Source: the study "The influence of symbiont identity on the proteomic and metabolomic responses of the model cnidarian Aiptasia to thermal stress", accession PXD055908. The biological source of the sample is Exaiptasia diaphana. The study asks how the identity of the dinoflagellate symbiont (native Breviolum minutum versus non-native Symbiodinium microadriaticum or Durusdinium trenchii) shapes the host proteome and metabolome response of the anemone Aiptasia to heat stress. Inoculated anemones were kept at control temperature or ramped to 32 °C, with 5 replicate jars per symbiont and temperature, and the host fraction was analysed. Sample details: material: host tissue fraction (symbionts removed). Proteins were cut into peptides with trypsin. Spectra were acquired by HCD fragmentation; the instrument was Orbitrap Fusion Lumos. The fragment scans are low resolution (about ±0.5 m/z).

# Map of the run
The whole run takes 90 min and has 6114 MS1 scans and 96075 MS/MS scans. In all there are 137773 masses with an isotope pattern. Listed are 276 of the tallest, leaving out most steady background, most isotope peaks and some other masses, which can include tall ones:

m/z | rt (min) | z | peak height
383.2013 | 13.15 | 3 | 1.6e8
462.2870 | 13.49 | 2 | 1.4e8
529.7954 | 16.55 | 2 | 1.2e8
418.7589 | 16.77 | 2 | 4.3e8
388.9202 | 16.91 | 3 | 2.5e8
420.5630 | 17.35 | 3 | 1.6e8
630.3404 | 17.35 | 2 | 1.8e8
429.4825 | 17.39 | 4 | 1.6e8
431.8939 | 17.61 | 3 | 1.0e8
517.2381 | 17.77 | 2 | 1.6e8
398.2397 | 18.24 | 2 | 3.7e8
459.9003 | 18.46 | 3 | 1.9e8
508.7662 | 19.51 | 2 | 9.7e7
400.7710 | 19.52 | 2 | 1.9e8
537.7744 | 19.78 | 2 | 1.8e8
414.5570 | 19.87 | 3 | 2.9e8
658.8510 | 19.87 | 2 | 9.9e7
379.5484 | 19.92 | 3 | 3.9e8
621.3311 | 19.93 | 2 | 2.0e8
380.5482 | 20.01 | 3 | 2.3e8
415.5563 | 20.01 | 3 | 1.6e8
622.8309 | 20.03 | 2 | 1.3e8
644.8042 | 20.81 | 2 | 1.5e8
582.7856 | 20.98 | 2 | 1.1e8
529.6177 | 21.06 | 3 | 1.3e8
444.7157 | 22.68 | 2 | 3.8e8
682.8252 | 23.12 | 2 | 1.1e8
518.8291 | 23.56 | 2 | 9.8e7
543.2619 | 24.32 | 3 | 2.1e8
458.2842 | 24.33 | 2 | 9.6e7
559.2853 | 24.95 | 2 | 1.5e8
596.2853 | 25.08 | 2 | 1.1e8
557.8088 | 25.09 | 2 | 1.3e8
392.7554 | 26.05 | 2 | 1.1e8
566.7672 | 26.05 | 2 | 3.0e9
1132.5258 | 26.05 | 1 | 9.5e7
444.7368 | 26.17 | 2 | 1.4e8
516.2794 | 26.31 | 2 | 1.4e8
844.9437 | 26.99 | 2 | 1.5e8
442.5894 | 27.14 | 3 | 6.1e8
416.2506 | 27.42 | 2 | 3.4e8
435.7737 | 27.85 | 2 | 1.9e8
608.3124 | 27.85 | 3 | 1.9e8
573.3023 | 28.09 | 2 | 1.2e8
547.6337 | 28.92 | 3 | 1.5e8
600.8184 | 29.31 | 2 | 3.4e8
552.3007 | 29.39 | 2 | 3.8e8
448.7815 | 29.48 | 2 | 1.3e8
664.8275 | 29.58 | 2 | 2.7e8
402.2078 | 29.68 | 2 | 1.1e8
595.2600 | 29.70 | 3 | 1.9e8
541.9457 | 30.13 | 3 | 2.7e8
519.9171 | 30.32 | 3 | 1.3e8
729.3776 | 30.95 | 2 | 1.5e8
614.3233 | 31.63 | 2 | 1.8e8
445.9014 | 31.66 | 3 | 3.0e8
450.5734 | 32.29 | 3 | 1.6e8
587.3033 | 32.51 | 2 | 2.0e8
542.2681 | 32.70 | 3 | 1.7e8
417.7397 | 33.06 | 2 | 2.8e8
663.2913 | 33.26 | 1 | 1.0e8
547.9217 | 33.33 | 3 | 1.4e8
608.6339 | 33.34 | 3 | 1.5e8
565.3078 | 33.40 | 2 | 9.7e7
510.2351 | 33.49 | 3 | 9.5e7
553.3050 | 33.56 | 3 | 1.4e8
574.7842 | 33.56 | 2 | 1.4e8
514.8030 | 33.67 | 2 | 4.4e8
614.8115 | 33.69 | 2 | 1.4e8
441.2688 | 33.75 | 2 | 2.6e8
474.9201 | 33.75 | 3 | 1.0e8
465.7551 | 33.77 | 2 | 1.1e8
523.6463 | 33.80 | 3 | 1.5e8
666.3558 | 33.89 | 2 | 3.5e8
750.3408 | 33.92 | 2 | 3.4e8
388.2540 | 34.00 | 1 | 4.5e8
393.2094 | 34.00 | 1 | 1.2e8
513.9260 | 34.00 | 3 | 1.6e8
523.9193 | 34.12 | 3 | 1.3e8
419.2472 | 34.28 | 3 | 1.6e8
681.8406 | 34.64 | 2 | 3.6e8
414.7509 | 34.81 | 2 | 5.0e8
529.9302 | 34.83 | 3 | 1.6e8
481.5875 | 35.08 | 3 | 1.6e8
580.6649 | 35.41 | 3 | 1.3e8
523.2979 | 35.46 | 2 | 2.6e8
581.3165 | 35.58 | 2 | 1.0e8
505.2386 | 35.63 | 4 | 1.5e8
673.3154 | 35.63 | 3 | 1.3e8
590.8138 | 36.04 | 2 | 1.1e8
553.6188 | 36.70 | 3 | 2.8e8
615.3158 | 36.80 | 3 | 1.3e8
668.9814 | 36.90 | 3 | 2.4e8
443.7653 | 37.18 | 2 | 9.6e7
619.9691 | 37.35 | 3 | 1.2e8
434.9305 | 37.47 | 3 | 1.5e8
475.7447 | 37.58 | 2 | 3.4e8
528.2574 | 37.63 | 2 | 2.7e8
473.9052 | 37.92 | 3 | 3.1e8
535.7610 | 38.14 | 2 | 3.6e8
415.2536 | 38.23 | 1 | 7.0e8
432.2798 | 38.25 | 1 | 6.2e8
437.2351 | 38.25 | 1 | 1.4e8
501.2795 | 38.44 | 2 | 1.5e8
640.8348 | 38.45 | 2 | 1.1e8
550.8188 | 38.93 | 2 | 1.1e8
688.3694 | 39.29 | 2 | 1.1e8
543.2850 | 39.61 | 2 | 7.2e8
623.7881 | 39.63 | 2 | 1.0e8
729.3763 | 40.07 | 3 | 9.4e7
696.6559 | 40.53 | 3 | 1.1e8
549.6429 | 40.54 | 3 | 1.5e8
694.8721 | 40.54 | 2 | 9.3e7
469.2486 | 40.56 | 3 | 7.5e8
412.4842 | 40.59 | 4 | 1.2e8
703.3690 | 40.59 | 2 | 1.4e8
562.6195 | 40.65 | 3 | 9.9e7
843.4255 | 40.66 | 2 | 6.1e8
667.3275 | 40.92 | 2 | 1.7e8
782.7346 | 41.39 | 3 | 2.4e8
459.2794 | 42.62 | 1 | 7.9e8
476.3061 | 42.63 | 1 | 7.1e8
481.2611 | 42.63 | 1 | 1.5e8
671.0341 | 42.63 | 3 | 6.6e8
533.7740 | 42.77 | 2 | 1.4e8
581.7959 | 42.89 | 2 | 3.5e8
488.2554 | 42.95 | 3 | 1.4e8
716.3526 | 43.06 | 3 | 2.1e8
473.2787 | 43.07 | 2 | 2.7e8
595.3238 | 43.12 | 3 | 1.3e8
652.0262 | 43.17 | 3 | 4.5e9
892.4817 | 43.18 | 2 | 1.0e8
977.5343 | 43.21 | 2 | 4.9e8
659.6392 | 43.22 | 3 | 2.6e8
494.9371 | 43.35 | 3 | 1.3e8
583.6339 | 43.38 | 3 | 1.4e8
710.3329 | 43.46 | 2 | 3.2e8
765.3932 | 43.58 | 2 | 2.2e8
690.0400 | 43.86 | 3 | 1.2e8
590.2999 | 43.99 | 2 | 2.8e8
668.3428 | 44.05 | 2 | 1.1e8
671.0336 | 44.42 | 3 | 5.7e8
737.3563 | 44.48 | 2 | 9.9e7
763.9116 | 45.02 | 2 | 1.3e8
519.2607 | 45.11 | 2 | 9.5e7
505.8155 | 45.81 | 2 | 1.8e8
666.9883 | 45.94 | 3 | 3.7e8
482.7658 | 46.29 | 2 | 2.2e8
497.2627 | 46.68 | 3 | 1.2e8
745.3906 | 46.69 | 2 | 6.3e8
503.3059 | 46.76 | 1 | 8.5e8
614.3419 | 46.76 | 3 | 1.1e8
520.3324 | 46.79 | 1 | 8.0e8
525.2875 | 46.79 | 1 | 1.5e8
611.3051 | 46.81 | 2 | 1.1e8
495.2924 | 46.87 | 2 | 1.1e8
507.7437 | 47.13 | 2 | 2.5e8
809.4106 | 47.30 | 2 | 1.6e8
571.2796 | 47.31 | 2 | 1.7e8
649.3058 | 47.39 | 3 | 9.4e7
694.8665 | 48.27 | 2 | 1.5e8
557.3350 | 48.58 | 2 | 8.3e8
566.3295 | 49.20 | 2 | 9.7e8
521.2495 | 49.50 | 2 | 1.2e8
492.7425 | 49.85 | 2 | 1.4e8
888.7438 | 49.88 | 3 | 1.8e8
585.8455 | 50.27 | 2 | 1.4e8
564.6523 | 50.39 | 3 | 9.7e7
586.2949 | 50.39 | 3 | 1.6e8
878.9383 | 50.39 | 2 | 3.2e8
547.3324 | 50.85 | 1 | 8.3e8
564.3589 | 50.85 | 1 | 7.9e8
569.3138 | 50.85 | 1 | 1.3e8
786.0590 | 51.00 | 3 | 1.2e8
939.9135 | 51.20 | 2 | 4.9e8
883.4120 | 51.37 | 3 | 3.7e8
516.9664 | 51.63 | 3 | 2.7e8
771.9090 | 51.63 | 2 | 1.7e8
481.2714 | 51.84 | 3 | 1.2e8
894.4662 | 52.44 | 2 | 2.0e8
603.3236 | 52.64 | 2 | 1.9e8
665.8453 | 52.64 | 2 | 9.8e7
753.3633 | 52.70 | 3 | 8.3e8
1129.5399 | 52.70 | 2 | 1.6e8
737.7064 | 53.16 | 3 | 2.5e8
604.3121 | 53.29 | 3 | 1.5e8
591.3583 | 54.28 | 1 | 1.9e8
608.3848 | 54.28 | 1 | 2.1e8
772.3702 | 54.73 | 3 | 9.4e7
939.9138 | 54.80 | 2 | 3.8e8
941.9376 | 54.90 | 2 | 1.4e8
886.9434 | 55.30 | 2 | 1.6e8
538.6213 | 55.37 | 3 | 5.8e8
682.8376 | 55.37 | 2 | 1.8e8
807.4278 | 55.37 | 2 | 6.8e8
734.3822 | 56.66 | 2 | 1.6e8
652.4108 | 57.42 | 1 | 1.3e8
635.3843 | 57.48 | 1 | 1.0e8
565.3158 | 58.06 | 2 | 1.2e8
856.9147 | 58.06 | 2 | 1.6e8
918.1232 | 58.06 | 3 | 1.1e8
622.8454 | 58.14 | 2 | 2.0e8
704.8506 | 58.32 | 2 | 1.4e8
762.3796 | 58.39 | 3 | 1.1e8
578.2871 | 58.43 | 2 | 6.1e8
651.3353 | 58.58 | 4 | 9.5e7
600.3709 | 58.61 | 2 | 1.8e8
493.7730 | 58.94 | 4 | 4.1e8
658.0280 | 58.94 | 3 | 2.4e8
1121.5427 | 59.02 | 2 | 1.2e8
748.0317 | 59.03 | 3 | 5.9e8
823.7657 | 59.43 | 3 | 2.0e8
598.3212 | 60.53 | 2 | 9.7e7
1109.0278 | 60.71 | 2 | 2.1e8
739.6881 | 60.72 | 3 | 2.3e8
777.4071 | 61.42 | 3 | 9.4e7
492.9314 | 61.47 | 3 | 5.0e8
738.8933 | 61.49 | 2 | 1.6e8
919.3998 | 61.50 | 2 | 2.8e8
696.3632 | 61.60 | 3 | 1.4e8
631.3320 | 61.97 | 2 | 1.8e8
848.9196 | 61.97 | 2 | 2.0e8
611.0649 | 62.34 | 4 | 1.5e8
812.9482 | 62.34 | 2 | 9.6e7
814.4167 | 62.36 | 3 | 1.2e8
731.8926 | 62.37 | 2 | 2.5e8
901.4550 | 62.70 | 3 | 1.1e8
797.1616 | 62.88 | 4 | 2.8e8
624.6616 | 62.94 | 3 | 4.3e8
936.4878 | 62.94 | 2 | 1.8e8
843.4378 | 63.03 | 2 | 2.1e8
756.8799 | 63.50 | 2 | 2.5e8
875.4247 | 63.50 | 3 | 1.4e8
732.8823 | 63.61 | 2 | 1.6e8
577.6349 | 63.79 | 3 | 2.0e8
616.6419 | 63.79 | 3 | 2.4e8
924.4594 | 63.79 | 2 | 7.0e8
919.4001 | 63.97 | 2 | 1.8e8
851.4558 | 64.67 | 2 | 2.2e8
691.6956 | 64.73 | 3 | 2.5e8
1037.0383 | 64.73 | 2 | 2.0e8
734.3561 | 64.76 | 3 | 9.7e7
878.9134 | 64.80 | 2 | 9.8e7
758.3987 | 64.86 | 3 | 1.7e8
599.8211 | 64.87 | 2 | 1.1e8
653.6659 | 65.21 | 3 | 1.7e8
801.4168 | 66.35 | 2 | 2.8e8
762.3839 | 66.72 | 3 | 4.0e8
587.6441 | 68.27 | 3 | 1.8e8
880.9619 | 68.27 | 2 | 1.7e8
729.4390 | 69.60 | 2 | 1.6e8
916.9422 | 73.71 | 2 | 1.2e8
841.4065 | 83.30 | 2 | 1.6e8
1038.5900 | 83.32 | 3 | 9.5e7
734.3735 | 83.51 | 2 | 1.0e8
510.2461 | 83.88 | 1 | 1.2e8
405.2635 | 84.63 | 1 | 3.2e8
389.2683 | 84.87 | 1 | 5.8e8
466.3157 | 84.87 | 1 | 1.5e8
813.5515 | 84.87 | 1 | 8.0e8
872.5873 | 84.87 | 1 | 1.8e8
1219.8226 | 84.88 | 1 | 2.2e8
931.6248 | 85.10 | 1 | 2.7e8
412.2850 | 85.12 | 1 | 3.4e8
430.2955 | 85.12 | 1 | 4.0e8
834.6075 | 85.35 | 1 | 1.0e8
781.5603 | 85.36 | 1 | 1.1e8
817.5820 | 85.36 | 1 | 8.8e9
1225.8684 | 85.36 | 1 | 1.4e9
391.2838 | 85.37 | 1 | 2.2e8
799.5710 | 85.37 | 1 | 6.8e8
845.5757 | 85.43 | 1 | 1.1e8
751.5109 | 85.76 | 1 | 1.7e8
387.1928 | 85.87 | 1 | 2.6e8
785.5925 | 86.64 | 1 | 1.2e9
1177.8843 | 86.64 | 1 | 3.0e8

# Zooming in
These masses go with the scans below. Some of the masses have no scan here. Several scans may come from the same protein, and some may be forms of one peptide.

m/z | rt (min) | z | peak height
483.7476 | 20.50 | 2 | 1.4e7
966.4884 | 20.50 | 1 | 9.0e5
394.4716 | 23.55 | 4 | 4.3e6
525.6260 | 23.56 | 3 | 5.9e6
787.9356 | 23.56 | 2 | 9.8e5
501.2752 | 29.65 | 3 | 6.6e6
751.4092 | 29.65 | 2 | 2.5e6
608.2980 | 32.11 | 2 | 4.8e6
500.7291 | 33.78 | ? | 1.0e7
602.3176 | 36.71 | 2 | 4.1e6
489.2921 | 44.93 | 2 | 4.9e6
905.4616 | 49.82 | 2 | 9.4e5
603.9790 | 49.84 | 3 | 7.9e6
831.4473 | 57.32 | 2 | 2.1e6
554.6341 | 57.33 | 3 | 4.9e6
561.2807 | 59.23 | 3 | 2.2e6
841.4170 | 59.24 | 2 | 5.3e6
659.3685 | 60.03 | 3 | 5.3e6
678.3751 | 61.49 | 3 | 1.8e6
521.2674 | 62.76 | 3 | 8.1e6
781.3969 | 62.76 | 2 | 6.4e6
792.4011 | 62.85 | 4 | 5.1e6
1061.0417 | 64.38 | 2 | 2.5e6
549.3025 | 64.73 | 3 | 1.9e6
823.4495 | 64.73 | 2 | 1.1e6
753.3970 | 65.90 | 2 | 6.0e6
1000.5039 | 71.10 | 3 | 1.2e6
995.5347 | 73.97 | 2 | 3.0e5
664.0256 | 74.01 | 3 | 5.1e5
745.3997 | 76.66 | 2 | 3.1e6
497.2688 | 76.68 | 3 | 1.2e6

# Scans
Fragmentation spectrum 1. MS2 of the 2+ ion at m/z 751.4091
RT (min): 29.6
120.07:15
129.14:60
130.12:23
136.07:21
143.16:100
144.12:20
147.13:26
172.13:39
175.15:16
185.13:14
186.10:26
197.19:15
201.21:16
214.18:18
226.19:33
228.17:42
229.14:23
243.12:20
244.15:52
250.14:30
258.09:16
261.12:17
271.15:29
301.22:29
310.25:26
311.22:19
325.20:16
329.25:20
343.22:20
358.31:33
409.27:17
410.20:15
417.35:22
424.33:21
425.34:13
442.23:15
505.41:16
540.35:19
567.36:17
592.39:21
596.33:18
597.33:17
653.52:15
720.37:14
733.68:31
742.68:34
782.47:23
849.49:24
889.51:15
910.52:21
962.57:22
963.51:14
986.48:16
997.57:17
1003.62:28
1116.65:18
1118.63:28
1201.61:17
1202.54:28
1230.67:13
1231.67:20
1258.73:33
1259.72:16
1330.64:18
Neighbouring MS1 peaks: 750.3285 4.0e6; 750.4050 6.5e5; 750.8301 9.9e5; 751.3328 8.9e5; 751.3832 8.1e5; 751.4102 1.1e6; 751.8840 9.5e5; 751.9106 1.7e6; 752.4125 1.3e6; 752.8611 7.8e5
Rank 1: GRNVIIEQSFGGPK
Reliability: confident
Close rivals: none
Protein: Heat shock protein 60 (A0A913XXE1)
Assigned peaks: y1 = 147.13; y2 = 244.15; y3 = 301.22; y4 = 358.31; y5 = 505.41; y6 = 592.39; y7 = 720.37; y8 = 849.49; y9 = 962.57; b2 = 214.18; b5 = 540.35; b6 = 653.52; b7 = 782.47; b8 = 910.52; b9 = 997.57; b11 = 1201.61; b12 = 1258.73; y1-H2O = 129.14; y2-H2O = 226.19; b2-NH3 = 197.19; b3-H2O = 310.25; b4-H2O = 409.27; a2 = 186.10; a10 = 1116.65; a12 = 1230.67; precursor-H2O(2+) = 742.68; Imm-F = 120.07; y9 M+1 = 963.51; b12 M+1 = 1259.72

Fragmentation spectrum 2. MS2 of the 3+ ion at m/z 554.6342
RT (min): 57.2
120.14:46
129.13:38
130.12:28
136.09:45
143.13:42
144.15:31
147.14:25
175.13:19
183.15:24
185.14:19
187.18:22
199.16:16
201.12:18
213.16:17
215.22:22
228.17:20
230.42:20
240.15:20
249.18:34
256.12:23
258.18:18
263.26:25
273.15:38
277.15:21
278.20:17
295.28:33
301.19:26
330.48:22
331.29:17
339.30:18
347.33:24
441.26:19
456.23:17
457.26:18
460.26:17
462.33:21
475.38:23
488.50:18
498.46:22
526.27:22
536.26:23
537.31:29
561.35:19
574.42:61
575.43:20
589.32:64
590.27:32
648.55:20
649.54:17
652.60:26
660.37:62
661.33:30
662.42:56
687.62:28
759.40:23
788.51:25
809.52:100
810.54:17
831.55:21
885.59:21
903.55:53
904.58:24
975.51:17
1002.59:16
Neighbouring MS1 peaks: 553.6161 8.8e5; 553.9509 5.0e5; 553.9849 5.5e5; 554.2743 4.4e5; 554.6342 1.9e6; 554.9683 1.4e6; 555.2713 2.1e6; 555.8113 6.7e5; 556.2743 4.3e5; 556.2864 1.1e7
Rank 1: RGVM(ox)EAVDTIVQSLK
Reliability: confident
Close rivals: none
Protein: Heat shock protein 60 (A0A913XXE1)
Assigned peaks: y1 = 147.14; y3 = 347.33; y4 = 475.38; y5 = 574.42; y6 = 687.62; y7 = 788.51; y8 = 903.55; y9 = 1002.59; y10(2+) = 537.31; b4 = 460.26; b5 = 589.32; b5(2+) = 295.28; b6 = 660.37; b7 = 759.40; b9 = 975.51; b9(2+) = 488.50; y4-H2O = 457.26; a5 = 561.35; a1 or y1-H2O = 129.13; y5 M+1 = 575.43; b5 M+1 = 590.27; b6 M+1 = 661.33; y8 M+1 = 904.58

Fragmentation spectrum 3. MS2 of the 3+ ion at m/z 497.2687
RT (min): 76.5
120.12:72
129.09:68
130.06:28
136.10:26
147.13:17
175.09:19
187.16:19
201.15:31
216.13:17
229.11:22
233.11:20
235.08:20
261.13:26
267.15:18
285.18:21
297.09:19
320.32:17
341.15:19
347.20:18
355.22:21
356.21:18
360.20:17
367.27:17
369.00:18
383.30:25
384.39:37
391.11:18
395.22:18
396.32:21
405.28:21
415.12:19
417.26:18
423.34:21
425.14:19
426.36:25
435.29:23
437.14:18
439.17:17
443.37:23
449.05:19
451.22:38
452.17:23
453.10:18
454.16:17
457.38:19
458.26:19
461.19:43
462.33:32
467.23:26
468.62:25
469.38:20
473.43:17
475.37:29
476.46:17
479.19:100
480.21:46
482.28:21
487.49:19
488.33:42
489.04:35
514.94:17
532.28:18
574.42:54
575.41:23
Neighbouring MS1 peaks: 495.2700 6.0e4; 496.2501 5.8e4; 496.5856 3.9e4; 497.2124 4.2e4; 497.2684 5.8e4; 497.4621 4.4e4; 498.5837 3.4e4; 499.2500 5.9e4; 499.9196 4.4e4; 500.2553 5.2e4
Against scan 2, this peptide measures about 172.10 Da lighter. Recurring here: scan 2's y1, y3, y4 and y5. Shifted by that mass: scan 2's b5 to 417.26 (b4 here), b6 to 488.33 (b5 here).
Rank 1: GVMEAVDTIVQSLK
Reliability: confident
Close rivals: none
Protein: Heat shock protein 60 (A0A913XXE1)
Assigned peaks: y1 = 147.13; y3 = 347.20; y4 = 475.37; y5 = 574.42; b4 = 417.26; b5 = 488.33; a2 or y1-H2O = 129.09; y5 M+1 = 575.41

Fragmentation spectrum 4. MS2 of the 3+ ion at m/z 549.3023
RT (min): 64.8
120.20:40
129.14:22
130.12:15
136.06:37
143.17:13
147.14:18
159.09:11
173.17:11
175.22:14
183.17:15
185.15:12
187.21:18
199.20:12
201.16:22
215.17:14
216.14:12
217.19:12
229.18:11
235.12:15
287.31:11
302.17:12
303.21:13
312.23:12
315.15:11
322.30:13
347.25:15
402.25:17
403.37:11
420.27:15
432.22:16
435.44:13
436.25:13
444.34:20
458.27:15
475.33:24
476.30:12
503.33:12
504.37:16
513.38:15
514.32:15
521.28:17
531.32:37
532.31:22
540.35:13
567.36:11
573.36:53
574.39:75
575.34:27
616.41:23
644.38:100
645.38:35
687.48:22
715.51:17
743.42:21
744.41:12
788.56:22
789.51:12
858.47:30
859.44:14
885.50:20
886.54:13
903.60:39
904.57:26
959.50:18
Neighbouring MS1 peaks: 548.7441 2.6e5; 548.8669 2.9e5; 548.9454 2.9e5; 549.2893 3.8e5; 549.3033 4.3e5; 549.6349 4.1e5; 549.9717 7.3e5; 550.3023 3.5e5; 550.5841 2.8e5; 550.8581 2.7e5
Relative to scan 2, this peptide measures about 16.00 Da lighter. The peaks in common include that scan's y1, y3, y4, y5, y6, y7 and y8. Shifted by that mass, divided by the ion's charge: that scan's b4 to 444.34, b5 to 573.36, b5(2+) to 287.31, b6 to 644.38, b7 to 743.42.
Rank 1: RGVMEAVDTIVQSLK
Reliability: confident
Close rivals: none
Protein: Heat shock protein 60 (A0A913XXE1)
Assigned peaks: y1 = 147.14; y3 = 347.25; y4 = 475.33; y5 = 574.39; y6 = 687.48; y7 = 788.56; y8 = 903.60; b4 = 444.34; b5 = 573.36; b5(2+) = 287.31; b6 = 644.38; b7 = 743.42; b8 = 858.47; b9 = 959.50; y4-NH3 = 458.27; a6 = 616.41; a1 or y1-H2O = 129.14; y5 M+1 = 575.34; b6 M+1 = 645.38; b7 M+1 = 744.41; y7 M+1 = 789.51; b8 M+1 = 859.44; y8 M+1 = 904.57

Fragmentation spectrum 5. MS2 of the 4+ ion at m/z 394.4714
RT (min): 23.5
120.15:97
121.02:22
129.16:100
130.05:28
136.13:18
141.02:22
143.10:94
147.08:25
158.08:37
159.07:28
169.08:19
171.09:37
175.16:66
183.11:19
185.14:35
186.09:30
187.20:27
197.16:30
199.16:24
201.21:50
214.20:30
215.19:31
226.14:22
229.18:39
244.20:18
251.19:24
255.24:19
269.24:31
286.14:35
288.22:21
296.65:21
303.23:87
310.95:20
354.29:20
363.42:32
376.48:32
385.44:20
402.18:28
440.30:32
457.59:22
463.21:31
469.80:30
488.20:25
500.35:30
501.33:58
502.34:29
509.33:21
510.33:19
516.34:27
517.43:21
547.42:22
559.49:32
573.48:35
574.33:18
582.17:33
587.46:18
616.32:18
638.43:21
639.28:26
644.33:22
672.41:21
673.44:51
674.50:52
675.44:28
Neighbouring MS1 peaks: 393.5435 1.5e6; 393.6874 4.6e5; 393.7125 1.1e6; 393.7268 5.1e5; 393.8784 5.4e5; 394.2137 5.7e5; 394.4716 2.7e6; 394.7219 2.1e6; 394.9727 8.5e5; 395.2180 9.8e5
Rank 1: AVELKDKFQNVGAR
Reliability: confident
Close rivals: none
Protein: Heat shock protein 60 (A0A913XXE1)
Assigned peaks: y1 = 175.16; y3 = 303.23; y4 = 402.18; y5 = 516.34; y6 = 644.33; y10(2+) = 582.17; b2 = 171.09; b10(2+) = 587.46; a2 = 143.10; y11(2+) or b6-H2O = 638.43; Imm-F = 120.15

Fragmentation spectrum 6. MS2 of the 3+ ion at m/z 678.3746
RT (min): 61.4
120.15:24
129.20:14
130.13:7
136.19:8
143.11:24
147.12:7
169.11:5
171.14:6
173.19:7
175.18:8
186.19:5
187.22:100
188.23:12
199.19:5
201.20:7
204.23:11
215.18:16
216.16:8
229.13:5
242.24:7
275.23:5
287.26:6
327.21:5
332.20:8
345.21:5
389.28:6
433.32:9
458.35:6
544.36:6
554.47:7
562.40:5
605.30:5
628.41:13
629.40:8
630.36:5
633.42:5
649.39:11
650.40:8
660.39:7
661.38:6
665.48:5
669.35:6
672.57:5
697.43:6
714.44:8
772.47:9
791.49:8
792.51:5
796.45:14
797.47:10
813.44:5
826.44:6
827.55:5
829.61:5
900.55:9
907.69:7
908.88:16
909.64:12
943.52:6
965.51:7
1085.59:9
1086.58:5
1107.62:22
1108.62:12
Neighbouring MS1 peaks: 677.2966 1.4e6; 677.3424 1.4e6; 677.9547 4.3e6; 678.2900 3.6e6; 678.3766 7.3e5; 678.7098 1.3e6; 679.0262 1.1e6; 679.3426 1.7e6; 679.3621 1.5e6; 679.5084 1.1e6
Rank 1: (cam)-ISSIQQIVPALELANSHR
Reliability: leaning
Close rivals: none
Protein: Heat shock protein 60 (A0A913XXE1), if the peptide is right
Assigned peaks: y1 = 175.18; y7 = 826.44; y10 = 1107.62; y10(2+) = 554.47; b1 = 171.14; b3 = 345.21; b4 = 458.35; b6 = 714.44; b3-H2O = 327.21; a1 = 143.11; y10 M+1 = 1108.62

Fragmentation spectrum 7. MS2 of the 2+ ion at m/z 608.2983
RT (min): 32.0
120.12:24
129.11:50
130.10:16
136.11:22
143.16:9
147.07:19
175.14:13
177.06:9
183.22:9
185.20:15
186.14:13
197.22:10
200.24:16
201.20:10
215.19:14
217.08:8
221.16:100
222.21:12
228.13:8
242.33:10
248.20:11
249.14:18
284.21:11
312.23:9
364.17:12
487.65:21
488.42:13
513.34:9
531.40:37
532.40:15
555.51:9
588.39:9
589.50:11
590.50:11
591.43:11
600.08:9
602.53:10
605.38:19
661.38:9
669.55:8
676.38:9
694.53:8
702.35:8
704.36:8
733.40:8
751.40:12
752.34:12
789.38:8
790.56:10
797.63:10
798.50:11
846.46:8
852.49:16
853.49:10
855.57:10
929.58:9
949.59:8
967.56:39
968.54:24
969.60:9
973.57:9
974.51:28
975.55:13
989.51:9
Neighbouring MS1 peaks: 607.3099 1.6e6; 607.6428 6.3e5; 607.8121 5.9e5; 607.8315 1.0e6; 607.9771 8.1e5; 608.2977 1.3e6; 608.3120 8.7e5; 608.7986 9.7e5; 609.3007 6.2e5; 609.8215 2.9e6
Rank 1: TFDTGYPSVTK
Reliability: confident
Close rivals: none
Protein: Alpha-galactosidase (A0A913XI53)
Assigned peaks: y1 = 147.07; y2 = 248.20; y5 = 531.40; y6 = 694.53; y7 = 751.40; y8 = 852.49; y9 = 967.56; b2 = 249.14; b3 = 364.17; y1-H2O = 129.11; y5-H2O = 513.34; y6-H2O = 676.38; y7-H2O = 733.40; a2 = 221.16; Imm-F = 120.12; Imm-Y = 136.11; y5 M+1 = 532.40; y8 M+1 = 853.49

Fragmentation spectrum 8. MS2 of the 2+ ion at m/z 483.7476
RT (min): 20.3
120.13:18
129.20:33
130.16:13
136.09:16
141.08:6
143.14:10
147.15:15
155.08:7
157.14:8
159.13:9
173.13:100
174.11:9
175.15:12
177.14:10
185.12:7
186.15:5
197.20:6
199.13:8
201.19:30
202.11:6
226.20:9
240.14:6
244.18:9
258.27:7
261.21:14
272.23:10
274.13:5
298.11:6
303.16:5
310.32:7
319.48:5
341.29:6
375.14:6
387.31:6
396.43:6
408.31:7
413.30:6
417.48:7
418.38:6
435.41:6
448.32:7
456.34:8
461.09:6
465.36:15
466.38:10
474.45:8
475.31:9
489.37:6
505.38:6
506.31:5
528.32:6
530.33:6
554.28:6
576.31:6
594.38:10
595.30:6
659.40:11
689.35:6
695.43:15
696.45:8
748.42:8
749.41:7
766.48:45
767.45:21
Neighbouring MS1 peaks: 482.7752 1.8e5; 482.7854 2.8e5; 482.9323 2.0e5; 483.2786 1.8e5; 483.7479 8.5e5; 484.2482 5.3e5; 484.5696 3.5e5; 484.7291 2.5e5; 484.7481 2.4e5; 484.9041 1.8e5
Rank 1: SIATEGFNK
Reliability: confident
Close rivals: none
Protein: Heat shock protein 60 (A0A913XXE1)
Assigned peaks: y1 = 147.15; y2 = 261.21; y3 = 408.31; y4 = 465.36; y5 = 594.38; y6 = 695.43; y7 = 766.48; b2 = 201.19; b3 = 272.23; y1-H2O = 129.20; y4-NH3 = 448.32; y5-H2O = 576.31; y7-H2O = 748.42; a2 = 173.13; a3 or y2-NH3 = 244.18; Imm-F = 120.13; y6 M+1 = 696.45; y7 M+1 = 767.45

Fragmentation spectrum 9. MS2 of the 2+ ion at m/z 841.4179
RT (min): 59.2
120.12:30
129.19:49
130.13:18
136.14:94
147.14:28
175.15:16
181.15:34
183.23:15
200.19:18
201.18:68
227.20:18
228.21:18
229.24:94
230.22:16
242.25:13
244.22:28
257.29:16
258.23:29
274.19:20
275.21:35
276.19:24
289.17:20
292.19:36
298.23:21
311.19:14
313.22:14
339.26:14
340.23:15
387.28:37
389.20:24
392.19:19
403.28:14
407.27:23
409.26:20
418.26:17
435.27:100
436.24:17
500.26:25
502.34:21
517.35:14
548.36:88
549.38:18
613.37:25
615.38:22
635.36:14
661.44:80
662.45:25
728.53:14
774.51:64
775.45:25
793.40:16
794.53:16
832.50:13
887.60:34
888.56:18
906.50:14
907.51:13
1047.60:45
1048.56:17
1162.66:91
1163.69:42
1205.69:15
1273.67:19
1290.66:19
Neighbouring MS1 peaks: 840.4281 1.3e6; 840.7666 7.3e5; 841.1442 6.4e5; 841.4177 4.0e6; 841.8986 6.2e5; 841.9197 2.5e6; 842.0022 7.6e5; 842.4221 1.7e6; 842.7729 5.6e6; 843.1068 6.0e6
Rank 1: VEYQDC(cam)LLLLC(cam)QK
Reliability: confident
Close rivals: none
Protein: Heat shock protein 60 (A0A913XXE1)
Assigned peaks: y1 = 147.14; y2 = 275.21; y3 = 435.27; y4 = 548.36; y5 = 661.44; y6 = 774.51; y7 = 887.60; y8 = 1047.60; y9 = 1162.66; y10 = 1290.66; b2 = 229.24; b3 = 392.19; b5 = 635.36; y1-H2O = 129.19; y2-H2O = 257.29; y2-NH3 = 258.23; y3-NH3 = 418.26; y10-NH3 = 1273.67; b4-H2O = 502.34; a2 = 201.18; precursor-H2O(2+) = 832.50; Imm-Y = 136.14; y3 M+1 = 436.24; y4 M+1 = 549.38; y5 M+1 = 662.45; y6 M+1 = 775.45; y7 M+1 = 888.56; y8 M+1 = 1048.56; y9 M+1 = 1163.69

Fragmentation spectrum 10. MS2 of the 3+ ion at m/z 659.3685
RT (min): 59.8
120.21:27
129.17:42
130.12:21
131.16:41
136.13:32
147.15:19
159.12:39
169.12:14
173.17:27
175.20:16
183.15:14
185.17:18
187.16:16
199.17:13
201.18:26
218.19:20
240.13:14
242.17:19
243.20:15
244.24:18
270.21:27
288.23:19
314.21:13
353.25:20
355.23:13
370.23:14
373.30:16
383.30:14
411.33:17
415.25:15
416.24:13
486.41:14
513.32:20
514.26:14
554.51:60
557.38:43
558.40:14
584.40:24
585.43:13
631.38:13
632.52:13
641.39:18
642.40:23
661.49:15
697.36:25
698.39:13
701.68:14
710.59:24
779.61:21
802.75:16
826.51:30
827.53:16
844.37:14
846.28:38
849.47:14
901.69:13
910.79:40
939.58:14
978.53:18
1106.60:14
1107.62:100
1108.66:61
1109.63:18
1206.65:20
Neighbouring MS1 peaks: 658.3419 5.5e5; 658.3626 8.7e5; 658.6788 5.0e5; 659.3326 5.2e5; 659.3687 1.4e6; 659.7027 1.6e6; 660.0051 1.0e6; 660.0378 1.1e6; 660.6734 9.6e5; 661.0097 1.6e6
Rank 1: ISSIQQIVPALELANSHR
Reliability: confident
Close rivals: none
Protein: Heat shock protein 60 (A0A913XXE1)
Assigned peaks: y1 = 175.20; y4 = 513.32; y5 = 584.40; y6 = 697.36; y7 = 826.51; y8 = 939.58; y10 = 1107.62; y10(2+) = 554.51; y10(3+) = 370.23; y11 = 1206.65; b2 = 201.18; b3 = 288.23; b17(2+) = 901.69; y14-H2O(2+) = 779.61; b2-H2O = 183.15; b3-H2O = 270.21; b4-H2O = 383.30; b12-H2O(2+) = 631.38; a2 = 173.17; a4 = 373.30; y6 M+1 = 698.39; y7 M+1 = 827.53; y10 M+1 = 1108.66

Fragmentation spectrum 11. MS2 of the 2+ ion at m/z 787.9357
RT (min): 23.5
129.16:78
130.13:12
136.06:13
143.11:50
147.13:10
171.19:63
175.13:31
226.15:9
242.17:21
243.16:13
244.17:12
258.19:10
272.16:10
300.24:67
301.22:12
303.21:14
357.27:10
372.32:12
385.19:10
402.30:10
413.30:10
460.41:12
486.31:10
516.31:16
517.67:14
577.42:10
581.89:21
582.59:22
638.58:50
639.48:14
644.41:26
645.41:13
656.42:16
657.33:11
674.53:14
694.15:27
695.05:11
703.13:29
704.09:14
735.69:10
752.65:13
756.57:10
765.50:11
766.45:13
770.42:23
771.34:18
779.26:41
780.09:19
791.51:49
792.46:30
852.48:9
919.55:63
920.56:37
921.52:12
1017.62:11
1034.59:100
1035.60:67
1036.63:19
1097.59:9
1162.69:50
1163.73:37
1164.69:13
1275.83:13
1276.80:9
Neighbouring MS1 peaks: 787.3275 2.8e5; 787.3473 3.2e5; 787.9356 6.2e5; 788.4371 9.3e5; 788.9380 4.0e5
Same neutral mass as scan 5, in a different charge state and at about the same time. Recurring here: that scan's b2, y1, y3, y4, y5, y6 and y10(2+).
Rank 1: AVELKDKFQNVGAR
Reliability: confident
Close rivals: none
Protein: Heat shock protein 60 (A0A913XXE1)
Assigned peaks: y1 = 175.13; y3 = 303.21; y4 = 402.30; y5 = 516.31; y6 = 644.41; y7 = 791.51; y8 = 919.55; y8(2+) = 460.41; y9 = 1034.59; y10 = 1162.69; y10(2+) = 581.89; y11 = 1275.83; y11(2+) = 638.58; y12(2+) = 703.13; y13(2+) = 752.65; b2 = 171.19; b3 = 300.24; b4 = 413.30; b6 = 656.42; b7-H2O = 766.45; a2 = 143.11; a3 = 272.16; precursor-H2O(2+) = 779.26; y6 M+1 = 645.41; y7 M+1 = 792.46; y8 M+1 = 920.56; y9 M+1 = 1035.60; y10 M+1 = 1163.73; y11 M+1 = 1276.80

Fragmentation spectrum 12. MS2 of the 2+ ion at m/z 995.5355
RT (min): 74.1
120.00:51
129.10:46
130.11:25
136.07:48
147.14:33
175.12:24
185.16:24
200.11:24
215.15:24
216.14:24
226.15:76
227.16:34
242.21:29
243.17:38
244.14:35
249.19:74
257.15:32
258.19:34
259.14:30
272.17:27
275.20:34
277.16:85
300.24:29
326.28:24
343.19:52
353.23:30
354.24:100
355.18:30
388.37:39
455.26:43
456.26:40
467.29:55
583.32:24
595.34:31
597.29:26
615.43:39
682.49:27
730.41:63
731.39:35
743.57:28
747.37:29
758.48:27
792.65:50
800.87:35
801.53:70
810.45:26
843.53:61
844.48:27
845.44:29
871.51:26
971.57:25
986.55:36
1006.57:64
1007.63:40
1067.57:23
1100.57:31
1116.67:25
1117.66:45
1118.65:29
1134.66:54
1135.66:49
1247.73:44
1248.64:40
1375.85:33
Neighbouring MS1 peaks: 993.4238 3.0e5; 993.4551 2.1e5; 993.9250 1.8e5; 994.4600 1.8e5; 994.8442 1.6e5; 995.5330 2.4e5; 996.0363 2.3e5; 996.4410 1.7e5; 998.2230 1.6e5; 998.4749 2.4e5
Rank 1: EFIPQQIQYLDNILQK
Reliability: confident
Close rivals: none
Protein: Glutathione S-transferase (A0A913YD15)
Assigned peaks: y1 = 147.14; y2 = 275.20; y3 = 388.37; y5 = 615.43; y6 = 730.41; y7 = 843.53; y8 = 1006.57; y9 = 1134.66; y10 = 1247.73; y11 = 1375.85; b2 = 277.16; y1-H2O = 129.10; y2-H2O = 257.15; y9-H2O = 1116.67; b5-H2O = 597.29; a2 = 249.19; y12-H2O(2+) or b6 = 743.57; precursor-H2O(2+) = 986.55; Imm-F = 120.00; Imm-Y = 136.07; y6 M+1 = 731.39; y7 M+1 = 844.48; y8 M+1 = 1007.63; y10 M+1 = 1248.64

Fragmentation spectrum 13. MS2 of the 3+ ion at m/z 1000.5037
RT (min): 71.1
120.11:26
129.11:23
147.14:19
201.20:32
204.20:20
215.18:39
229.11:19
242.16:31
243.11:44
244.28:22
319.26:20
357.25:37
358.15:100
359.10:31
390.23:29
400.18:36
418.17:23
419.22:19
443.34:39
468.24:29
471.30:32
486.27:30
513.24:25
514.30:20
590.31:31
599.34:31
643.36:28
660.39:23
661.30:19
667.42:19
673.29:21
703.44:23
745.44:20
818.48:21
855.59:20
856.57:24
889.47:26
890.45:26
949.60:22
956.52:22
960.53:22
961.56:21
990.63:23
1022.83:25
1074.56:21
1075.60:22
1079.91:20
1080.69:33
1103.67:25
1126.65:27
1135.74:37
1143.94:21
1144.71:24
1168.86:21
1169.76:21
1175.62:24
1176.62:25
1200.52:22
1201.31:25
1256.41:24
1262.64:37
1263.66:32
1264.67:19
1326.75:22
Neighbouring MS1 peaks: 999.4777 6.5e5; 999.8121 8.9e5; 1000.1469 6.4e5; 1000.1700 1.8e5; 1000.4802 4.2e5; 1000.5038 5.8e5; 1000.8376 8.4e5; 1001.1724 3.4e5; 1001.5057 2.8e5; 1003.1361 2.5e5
Rank 1: LEDIQIQDFGEVGEVSITKDDM(ox)LFLK with an M+1 precursor
Reliability: confident
Close rivals: none
Protein: Heat shock protein 60 (A0A913XXE1)
Assigned peaks: y1 = 147.14; y3(2+) = 204.20; y5 = 667.42; y9 = 1126.65; y11 = 1326.75; y18(2+) = 1022.83; y21(2+) = 1200.52; b2 = 243.11; b3 = 358.15; b4 = 471.30; b5 = 599.34; y1-H2O = 129.11; y2-H2O = 242.16; y3-NH3 = 390.23; a2 = 215.18; a9 = 1074.56; Imm-F = 120.11; b3 M+1 = 359.10

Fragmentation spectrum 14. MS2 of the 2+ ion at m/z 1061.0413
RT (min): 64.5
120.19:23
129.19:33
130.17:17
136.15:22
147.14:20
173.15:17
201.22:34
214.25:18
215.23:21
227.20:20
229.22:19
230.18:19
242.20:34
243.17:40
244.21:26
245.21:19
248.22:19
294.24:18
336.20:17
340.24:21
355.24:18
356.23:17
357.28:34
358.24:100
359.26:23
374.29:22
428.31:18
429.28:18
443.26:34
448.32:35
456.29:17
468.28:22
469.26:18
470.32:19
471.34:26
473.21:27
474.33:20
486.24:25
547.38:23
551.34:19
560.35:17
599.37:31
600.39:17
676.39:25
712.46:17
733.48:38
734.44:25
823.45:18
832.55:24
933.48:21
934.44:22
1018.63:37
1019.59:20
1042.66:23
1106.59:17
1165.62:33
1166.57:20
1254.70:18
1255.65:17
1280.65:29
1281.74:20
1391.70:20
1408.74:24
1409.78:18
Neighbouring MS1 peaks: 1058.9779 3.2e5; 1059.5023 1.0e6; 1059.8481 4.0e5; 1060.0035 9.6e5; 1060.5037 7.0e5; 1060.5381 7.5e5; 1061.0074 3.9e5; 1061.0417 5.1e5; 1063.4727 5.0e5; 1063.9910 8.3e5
Rank 1: LEDIQIQDFGEVGEVSITK with an M+1 precursor
Reliability: confident
Close rivals: none
Protein: Heat shock protein 60 (A0A913XXE1)
Assigned peaks: y1 = 147.14; y2 = 248.22; y4 = 448.32; y5 = 547.38; y6 = 676.39; y7 = 733.48; y8 = 832.55; y10 = 1018.63; y11 = 1165.62; y12 = 1280.65; y13 = 1408.74; b2 = 243.17; b3 = 358.24; b4 = 471.34; b5 = 599.37; b6 = 712.46; y1-H2O = 129.19; y2-H2O = 230.18; y13-NH3 = 1391.70; b3-H2O = 340.24; b7-NH3 = 823.45; a2 = 215.23; a4 = 443.26; Imm-F = 120.19; b3 M+1 = 359.26; y10 M+1 = 1019.59; y11 M+1 = 1166.57; y12 M+1 = 1281.74; y13 M+1 = 1409.78

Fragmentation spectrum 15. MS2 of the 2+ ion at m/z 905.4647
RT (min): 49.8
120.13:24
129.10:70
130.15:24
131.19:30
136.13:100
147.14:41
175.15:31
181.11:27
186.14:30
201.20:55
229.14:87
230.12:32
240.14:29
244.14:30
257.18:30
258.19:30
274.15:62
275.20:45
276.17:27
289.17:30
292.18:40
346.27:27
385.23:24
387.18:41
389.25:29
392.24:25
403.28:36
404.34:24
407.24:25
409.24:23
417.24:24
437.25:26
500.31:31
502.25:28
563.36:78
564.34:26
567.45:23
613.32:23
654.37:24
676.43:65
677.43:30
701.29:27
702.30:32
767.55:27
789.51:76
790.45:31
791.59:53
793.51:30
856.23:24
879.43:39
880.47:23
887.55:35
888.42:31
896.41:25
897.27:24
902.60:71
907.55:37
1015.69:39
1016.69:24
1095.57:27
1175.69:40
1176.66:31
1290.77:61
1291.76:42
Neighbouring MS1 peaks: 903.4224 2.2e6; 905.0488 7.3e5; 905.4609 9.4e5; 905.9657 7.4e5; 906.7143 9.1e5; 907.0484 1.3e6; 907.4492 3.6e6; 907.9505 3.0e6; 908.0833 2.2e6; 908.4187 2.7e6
Relative to scan 9, the neutral mass is about 128.09 Da heavier. The peaks in common include that scan's b2, b3 and y1. Shifted by that mass: that scan's y2 to 403.28 (y3 here), y3 to 563.36 (y4 here), y4 to 676.43 (y5 here), y5 to 789.51 (y6 here), y6 to 902.60 (y7 here).
Rank 1: VEYQDC(cam)LLLLC(cam)QKK
Reliability: confident
Close rivals: none
Protein: Heat shock protein 60 (A0A913XXE1)
Assigned peaks: y1 = 147.14; y3 = 403.28; y4 = 563.36; y5 = 676.43; y6 = 789.51; y7 = 902.60; y8 = 1015.69; y9 = 1175.69; y10 = 1290.77; y12(2+) = 791.59; y13(2+) = 856.23; b2 = 229.14; b3 = 392.24; y1-H2O = 129.10; y2-H2O = 257.18; y3-H2O = 385.23; b4-H2O = 502.25; a2 = 201.20; precursor-H2O(2+) = 896.41; Imm-Y = 136.13; y4 M+1 = 564.34; y5 M+1 = 677.43; y6 M+1 = 790.45; y8 M+1 = 1016.69; y9 M+1 = 1176.66; y10 M+1 = 1291.76

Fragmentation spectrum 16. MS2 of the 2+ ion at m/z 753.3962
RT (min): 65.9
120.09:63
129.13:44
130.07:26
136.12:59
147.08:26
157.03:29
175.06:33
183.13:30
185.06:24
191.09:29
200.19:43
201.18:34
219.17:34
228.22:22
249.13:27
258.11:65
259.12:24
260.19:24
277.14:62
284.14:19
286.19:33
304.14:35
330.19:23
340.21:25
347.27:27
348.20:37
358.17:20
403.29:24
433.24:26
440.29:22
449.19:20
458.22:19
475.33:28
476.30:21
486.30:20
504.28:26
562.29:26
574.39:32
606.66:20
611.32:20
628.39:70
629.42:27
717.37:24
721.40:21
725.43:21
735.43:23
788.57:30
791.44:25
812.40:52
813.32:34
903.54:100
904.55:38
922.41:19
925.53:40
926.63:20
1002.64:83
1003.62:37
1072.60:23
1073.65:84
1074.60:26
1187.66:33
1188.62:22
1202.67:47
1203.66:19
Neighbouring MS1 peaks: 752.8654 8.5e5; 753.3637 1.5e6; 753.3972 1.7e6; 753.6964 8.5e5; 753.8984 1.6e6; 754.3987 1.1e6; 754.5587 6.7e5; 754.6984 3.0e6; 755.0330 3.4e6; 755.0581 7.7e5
Relative to scan 3, this peptide measures about 15.99 Da heavier. Recurring here: that scan's y1, y3, y4 and y5. Moved by the same mass: that scan's b4 to 433.24, b5 to 504.28.
Rank 1: GVM(ox)EAVDTIVQSLK
Reliability: confident
Close rivals: none
Protein: Heat shock protein 60 (A0A913XXE1)
Assigned peaks: y1 = 147.08; y2 = 260.19; y3 = 347.27; y4 = 475.33; y5 = 574.39; y7 = 788.57; y8 = 903.54; y9 = 1002.64; y10 = 1073.65; y11 = 1202.67; b2 = 157.03; b3 = 304.14; b4 = 433.24; b5 = 504.28; y3-NH3 = 330.19; y4-NH3 = 458.22; b3-H2O = 286.19; b5-H2O = 486.30; a2 = 129.13; y8 M+1 = 904.55; y9 M+1 = 1003.62; y10 M+1 = 1074.60; y11 M+1 = 1203.66

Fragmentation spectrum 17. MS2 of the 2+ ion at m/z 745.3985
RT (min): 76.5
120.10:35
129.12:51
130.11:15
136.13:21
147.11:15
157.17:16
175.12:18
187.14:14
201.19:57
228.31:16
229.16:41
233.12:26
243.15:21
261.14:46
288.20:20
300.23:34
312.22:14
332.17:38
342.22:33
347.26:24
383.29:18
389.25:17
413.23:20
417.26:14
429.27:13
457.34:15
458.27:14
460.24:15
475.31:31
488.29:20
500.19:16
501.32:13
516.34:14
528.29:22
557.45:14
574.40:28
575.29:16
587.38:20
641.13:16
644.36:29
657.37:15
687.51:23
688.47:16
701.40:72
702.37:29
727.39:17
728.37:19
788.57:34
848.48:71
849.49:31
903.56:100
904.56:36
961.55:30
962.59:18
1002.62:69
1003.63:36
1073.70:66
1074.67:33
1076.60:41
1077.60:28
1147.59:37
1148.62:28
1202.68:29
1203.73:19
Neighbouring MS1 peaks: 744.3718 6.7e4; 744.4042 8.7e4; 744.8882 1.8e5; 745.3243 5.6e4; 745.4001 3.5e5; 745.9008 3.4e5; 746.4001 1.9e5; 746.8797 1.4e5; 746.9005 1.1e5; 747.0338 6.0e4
Same neutral mass as scan 3, at another charge and at about the same time. Recurring here: that scan's b4, b5, y1, y3, y4 and y5.
Rank 1: GVMEAVDTIVQSLK
Reliability: confident
Close rivals: none
Protein: Heat shock protein 60 (A0A913XXE1)
Assigned peaks: y1 = 147.11; y3 = 347.26; y4 = 475.31; y5 = 574.40; y6 = 687.51; y7 = 788.57; y8 = 903.56; y9 = 1002.62; y10 = 1073.70; y11 = 1202.68; b2 = 157.17; b3 = 288.20; b4 = 417.26; b5 = 488.29; b6 = 587.38; y2-NH3 = 243.15; y4-H2O = 457.34; y5-NH3 = 557.45; a2 = 129.12; a4 = 389.25; a5 = 460.24; y8 M+1 = 904.56; y9 M+1 = 1003.63; y10 M+1 = 1074.67; y11 M+1 = 1203.73

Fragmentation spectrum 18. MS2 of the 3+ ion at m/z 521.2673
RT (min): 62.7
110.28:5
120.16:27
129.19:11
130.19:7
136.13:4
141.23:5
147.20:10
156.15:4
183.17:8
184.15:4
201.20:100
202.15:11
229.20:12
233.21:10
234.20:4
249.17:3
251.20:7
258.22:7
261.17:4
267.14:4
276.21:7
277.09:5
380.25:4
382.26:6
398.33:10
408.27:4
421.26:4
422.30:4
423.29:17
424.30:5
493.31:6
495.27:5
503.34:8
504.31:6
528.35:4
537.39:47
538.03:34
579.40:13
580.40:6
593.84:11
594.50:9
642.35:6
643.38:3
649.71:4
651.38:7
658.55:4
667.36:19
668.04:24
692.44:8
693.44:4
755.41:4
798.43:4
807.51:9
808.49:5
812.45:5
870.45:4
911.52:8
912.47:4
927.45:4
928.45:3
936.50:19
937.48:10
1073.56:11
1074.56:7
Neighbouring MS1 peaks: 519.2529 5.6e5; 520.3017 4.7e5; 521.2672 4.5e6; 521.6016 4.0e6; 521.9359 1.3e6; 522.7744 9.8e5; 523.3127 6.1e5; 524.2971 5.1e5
Rank 1: DLFLHEDLGVFEK
Reliability: confident
Close rivals: none
Protein: Alpha-galactosidase (A0A913XI53)
Assigned peaks: y1 = 147.20; y2 = 276.21; y3 = 423.29; y5 = 579.40; y6 = 692.44; y7 = 807.51; y8 = 936.50; y9 = 1073.56; y9(2+) = 537.39; y10(2+) = 593.84; y11(2+) = 667.36; b2 = 229.20; b6 = 755.41; b7 = 870.45; y1-H2O = 129.19; y2-H2O = 258.22; a2 = 201.20; Imm-H = 110.28; Imm-F = 120.16; y3 M+1 = 424.30; y5 M+1 = 580.40; y6 M+1 = 693.44; y7 M+1 = 808.49; y8 M+1 = 937.48; y9 M+1 = 1074.56

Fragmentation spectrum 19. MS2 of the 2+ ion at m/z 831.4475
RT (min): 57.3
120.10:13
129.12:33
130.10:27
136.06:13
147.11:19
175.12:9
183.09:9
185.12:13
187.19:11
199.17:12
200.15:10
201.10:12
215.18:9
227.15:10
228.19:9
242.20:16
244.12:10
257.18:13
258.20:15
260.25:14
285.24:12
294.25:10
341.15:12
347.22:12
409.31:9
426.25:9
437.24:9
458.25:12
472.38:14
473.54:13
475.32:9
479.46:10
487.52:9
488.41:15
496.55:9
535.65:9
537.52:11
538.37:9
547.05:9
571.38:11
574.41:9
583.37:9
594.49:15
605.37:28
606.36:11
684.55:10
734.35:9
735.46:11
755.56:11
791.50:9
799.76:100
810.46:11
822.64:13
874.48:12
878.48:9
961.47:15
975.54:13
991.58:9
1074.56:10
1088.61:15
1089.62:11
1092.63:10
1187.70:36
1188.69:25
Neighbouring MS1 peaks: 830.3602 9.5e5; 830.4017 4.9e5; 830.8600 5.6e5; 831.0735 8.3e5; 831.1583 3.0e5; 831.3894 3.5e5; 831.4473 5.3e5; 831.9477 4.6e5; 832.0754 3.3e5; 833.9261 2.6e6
Same neutral mass as scan 2, at another charge and at about the same time. The peaks in common include scan 2's b9, y1, y3, y4, y5 and y10(2+).
Rank 1: RGVM(ox)EAVDTIVQSLK
Reliability: confident
Close rivals: none
Protein: Heat shock protein 60 (A0A913XXE1)
Assigned peaks: y1 = 147.11; y2 = 260.25; y3 = 347.22; y4 = 475.32; y5 = 574.41; y10(2+) = 537.52; b8 = 874.48; b9 = 975.54; b10 = 1088.61; b11 = 1187.70; y2-H2O = 242.20; b5-H2O = 571.38; a3 = 285.24; a1 or y1-H2O = 129.12; precursor-H2O(2+) = 822.64; b10 M+1 = 1089.62; b11 M+1 = 1188.69

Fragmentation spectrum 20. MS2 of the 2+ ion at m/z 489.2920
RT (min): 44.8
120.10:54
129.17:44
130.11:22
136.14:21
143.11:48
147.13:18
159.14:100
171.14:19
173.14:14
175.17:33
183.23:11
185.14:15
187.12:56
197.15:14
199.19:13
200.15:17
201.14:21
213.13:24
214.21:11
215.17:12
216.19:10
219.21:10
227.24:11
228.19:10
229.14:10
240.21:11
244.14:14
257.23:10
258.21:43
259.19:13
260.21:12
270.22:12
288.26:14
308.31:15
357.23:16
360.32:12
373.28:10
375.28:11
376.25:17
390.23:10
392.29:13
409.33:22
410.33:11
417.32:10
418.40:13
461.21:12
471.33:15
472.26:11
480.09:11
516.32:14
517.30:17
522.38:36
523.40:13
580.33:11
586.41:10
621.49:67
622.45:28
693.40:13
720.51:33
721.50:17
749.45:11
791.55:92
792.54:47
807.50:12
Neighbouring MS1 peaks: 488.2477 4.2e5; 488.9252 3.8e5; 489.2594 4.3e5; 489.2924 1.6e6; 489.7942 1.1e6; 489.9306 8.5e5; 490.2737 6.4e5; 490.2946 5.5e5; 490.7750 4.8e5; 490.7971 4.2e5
Rank 1: SVAVVLFSR
Reliability: confident
Close rivals: none
Protein: Alpha-galactosidase (A0A913XI53)
Assigned peaks: y1 = 175.17; y3 = 409.33; y4 = 522.38; y5 = 621.49; y6 = 720.51; y7 = 791.55; b2 = 187.12; b3 = 258.21; b4 = 357.23; y3-NH3 = 392.29; b3-H2O = 240.21; a2 = 159.14; Imm-F = 120.10; y4 M+1 = 523.40; y5 M+1 = 622.45; y6 M+1 = 721.50; y7 M+1 = 792.54

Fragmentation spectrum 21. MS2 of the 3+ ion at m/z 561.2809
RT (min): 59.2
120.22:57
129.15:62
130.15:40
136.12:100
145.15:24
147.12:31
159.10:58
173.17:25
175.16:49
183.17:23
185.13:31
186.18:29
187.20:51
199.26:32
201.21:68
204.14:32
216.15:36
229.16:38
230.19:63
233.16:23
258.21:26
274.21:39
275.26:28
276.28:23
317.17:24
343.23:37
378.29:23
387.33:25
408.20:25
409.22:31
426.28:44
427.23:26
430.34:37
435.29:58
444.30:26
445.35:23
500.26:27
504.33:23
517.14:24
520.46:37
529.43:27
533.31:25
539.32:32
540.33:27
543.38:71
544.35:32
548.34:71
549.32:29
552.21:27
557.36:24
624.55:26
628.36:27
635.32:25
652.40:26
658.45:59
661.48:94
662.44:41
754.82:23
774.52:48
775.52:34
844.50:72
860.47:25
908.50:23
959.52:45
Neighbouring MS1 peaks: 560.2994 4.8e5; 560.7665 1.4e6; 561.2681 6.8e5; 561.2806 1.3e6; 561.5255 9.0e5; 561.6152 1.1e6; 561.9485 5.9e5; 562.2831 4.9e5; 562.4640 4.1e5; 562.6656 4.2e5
Same neutral mass as scan 9, in a different charge state and at about the same time. Recurring here: scan 9's b2, b5, y1, y2, y3, y4, y5 and y6.
Rank 1: VEYQDC(cam)LLLLC(cam)QK
Reliability: confident
Close rivals: none
Protein: Heat shock protein 60 (A0A913XXE1)
Assigned peaks: y1 = 147.12; y2 = 275.26; y3 = 435.29; y4 = 548.34; y5 = 661.48; y6 = 774.52; y7(2+) = 444.30; b2 = 229.16; b5 = 635.32; b7 = 908.50; b10(2+) = 624.55; y1-H2O = 129.15; y2-NH3 = 258.21; a2 = 201.21; Imm-Y = 136.12; y4 M+1 = 549.32; y5 M+1 = 662.44

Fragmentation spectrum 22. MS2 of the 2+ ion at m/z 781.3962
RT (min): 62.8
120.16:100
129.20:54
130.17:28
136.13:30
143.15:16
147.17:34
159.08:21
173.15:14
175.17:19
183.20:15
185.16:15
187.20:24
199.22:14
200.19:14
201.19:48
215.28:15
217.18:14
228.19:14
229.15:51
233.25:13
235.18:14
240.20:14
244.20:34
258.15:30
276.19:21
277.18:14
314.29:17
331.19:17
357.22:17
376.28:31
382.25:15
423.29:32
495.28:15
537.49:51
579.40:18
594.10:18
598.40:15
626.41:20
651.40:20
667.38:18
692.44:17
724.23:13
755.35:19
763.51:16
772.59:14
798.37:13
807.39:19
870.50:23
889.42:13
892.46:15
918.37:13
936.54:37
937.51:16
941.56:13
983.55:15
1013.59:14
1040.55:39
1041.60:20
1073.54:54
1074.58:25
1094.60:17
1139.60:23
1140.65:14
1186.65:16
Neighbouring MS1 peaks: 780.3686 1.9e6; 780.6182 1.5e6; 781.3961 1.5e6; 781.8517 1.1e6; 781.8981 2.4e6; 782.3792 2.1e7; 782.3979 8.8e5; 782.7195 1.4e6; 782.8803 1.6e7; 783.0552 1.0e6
Same neutral mass as scan 18, at another charge and at about the same time. Recurring here: scan 18's y5, y6, y7, y8, y9, y9(2+), y10(2+) and y11(2+).
Rank 1: DLFLHEDLGVFEK
Reliability: confident
Close rivals: none
Protein: Alpha-galactosidase (A0A913XI53)
Assigned peaks: y1 = 147.17; y2 = 276.19; y3 = 423.29; y5 = 579.40; y6 = 692.44; y7 = 807.39; y8 = 936.54; y9 = 1073.54; y9(2+) = 537.49; y10 = 1186.65; y10(2+) = 594.10; y11(2+) = 667.38; y12(2+) = 724.23; b2 = 229.15; b3 = 376.28; b5 = 626.41; b6 = 755.35; b7 = 870.50; b8 = 983.55; b9 = 1040.55; b10 = 1139.60; y1-H2O = 129.20; y2-H2O = 258.15; a2 = 201.19; a5 = 598.40; precursor-H2O(2+) = 772.59; Imm-F = 120.16; y8 M+1 = 937.51; b9 M+1 = 1041.60; y9 M+1 = 1074.58; b10 M+1 = 1140.65

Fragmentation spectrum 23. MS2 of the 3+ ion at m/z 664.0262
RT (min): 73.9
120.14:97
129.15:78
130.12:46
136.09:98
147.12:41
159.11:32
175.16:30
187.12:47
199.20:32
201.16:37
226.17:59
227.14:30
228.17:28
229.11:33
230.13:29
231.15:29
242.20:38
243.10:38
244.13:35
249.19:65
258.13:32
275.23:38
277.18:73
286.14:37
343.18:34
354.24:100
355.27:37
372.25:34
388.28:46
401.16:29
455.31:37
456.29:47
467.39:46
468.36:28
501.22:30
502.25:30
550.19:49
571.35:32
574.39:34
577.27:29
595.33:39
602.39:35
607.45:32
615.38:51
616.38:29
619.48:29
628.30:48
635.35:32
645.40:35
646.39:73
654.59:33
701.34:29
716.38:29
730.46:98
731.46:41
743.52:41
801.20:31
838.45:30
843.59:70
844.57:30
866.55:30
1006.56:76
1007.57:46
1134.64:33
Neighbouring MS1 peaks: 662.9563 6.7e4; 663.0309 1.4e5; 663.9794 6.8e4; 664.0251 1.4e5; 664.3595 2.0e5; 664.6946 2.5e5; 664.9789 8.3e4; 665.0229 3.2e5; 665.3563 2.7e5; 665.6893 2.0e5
Same neutral mass as scan 12, in a different charge state and at about the same time. Shared peaks include that scan's b2, y1, y2, y3, y6, y7, y8 and y9.
Rank 1: EFIPQQIQYLDNILQK
Reliability: confident
Close rivals: none
Protein: Glutathione S-transferase (A0A913YD15)
Assigned peaks: y1 = 147.12; y2 = 275.23; y3 = 388.28; y6 = 730.46; y7 = 843.59; y8 = 1006.56; y9 = 1134.64; y13(2+) = 801.20; b2 = 277.18; b9(2+) = 574.39; y1-H2O = 129.15; b7-H2O = 838.45; a2 = 249.19; b3-H2O or b6(2+) = 372.25; y5 or b5 = 615.38; Imm-F = 120.14; Imm-Y = 136.09; y6 M+1 = 731.46; y7 M+1 = 844.57; y8 M+1 = 1007.57

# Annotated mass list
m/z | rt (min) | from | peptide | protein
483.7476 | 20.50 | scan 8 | SIATEGFNK | Heat shock protein 60 (A0A913XXE1)
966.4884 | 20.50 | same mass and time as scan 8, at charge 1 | SIATEGFNK | Heat shock protein 60 (A0A913XXE1)
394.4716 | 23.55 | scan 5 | AVELKDKFQNVGAR | Heat shock protein 60 (A0A913XXE1)
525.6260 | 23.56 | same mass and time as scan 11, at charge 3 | AVELKDKFQNVGAR | Heat shock protein 60 (A0A913XXE1)
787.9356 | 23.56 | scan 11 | AVELKDKFQNVGAR | Heat shock protein 60 (A0A913XXE1)
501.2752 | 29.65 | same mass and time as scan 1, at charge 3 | GRNVIIEQSFGGPK | Heat shock protein 60 (A0A913XXE1)
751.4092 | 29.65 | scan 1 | GRNVIIEQSFGGPK | Heat shock protein 60 (A0A913XXE1)
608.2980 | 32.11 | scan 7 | TFDTGYPSVTK | Alpha-galactosidase (A0A913XI53)
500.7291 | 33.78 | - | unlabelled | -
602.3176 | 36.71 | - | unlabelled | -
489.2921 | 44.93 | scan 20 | SVAVVLFSR | Alpha-galactosidase (A0A913XI53)
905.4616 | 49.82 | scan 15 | VEYQDC(cam)LLLLC(cam)QKK | Heat shock protein 60 (A0A913XXE1)
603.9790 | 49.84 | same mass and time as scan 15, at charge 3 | VEYQDC(cam)LLLLC(cam)QKK | Heat shock protein 60 (A0A913XXE1)
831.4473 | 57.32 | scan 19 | RGVM(ox)EAVDTIVQSLK | Heat shock protein 60 (A0A913XXE1)
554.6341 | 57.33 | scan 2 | RGVM(ox)EAVDTIVQSLK | Heat shock protein 60 (A0A913XXE1)
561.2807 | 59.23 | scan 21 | VEYQDC(cam)LLLLC(cam)QK | Heat shock protein 60 (A0A913XXE1)
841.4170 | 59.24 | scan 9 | VEYQDC(cam)LLLLC(cam)QK | Heat shock protein 60 (A0A913XXE1)
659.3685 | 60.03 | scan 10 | ISSIQQIVPALELANSHR | Heat shock protein 60 (A0A913XXE1)
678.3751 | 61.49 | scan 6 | (cam)-ISSIQQIVPALELANSHR (uncertain) | Heat shock protein 60 (A0A913XXE1), if the peptide is right
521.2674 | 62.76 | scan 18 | DLFLHEDLGVFEK | Alpha-galactosidase (A0A913XI53)
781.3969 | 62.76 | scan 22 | DLFLHEDLGVFEK | Alpha-galactosidase (A0A913XI53)
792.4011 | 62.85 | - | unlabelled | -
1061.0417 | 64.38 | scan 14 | LEDIQIQDFGEVGEVSITK with an M+1 precursor | Heat shock protein 60 (A0A913XXE1)
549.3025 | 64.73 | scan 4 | RGVMEAVDTIVQSLK | Heat shock protein 60 (A0A913XXE1)
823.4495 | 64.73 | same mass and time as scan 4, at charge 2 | RGVMEAVDTIVQSLK | Heat shock protein 60 (A0A913XXE1)
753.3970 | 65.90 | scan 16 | GVM(ox)EAVDTIVQSLK | Heat shock protein 60 (A0A913XXE1)
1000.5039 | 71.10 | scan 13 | LEDIQIQDFGEVGEVSITKDDM(ox)LFLK with an M+1 precursor | Heat shock protein 60 (A0A913XXE1)
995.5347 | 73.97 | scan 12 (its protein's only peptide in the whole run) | EFIPQQIQYLDNILQK | Glutathione S-transferase (A0A913YD15) (rests on one peptide)
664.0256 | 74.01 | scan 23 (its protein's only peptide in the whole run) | EFIPQQIQYLDNILQK | Glutathione S-transferase (A0A913YD15) (rests on one peptide)
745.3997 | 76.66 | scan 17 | GVMEAVDTIVQSLK | Heat shock protein 60 (A0A913XXE1)
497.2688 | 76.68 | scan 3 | GVMEAVDTIVQSLK | Heat shock protein 60 (A0A913XXE1)

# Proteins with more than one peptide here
- Scans 1, 2, 3, 4, 5, 8, 9, 10, 11, 13, 14, 15, 16, 17, 19 and 21: 10 peptides of Heat shock protein 60 (A0A913XXE1). These scans cover residues 69-82, 93-106, 132-140, 152-166, 247-278 and 344-369 of its 586 residues. Scan 6 may belong here too.
- Scans 7, 18, 20 and 22: 3 peptides of Alpha-galactosidase (A0A913XI53). These scans cover residues 171-181, 341-349 and 375-387 of its 876 residues.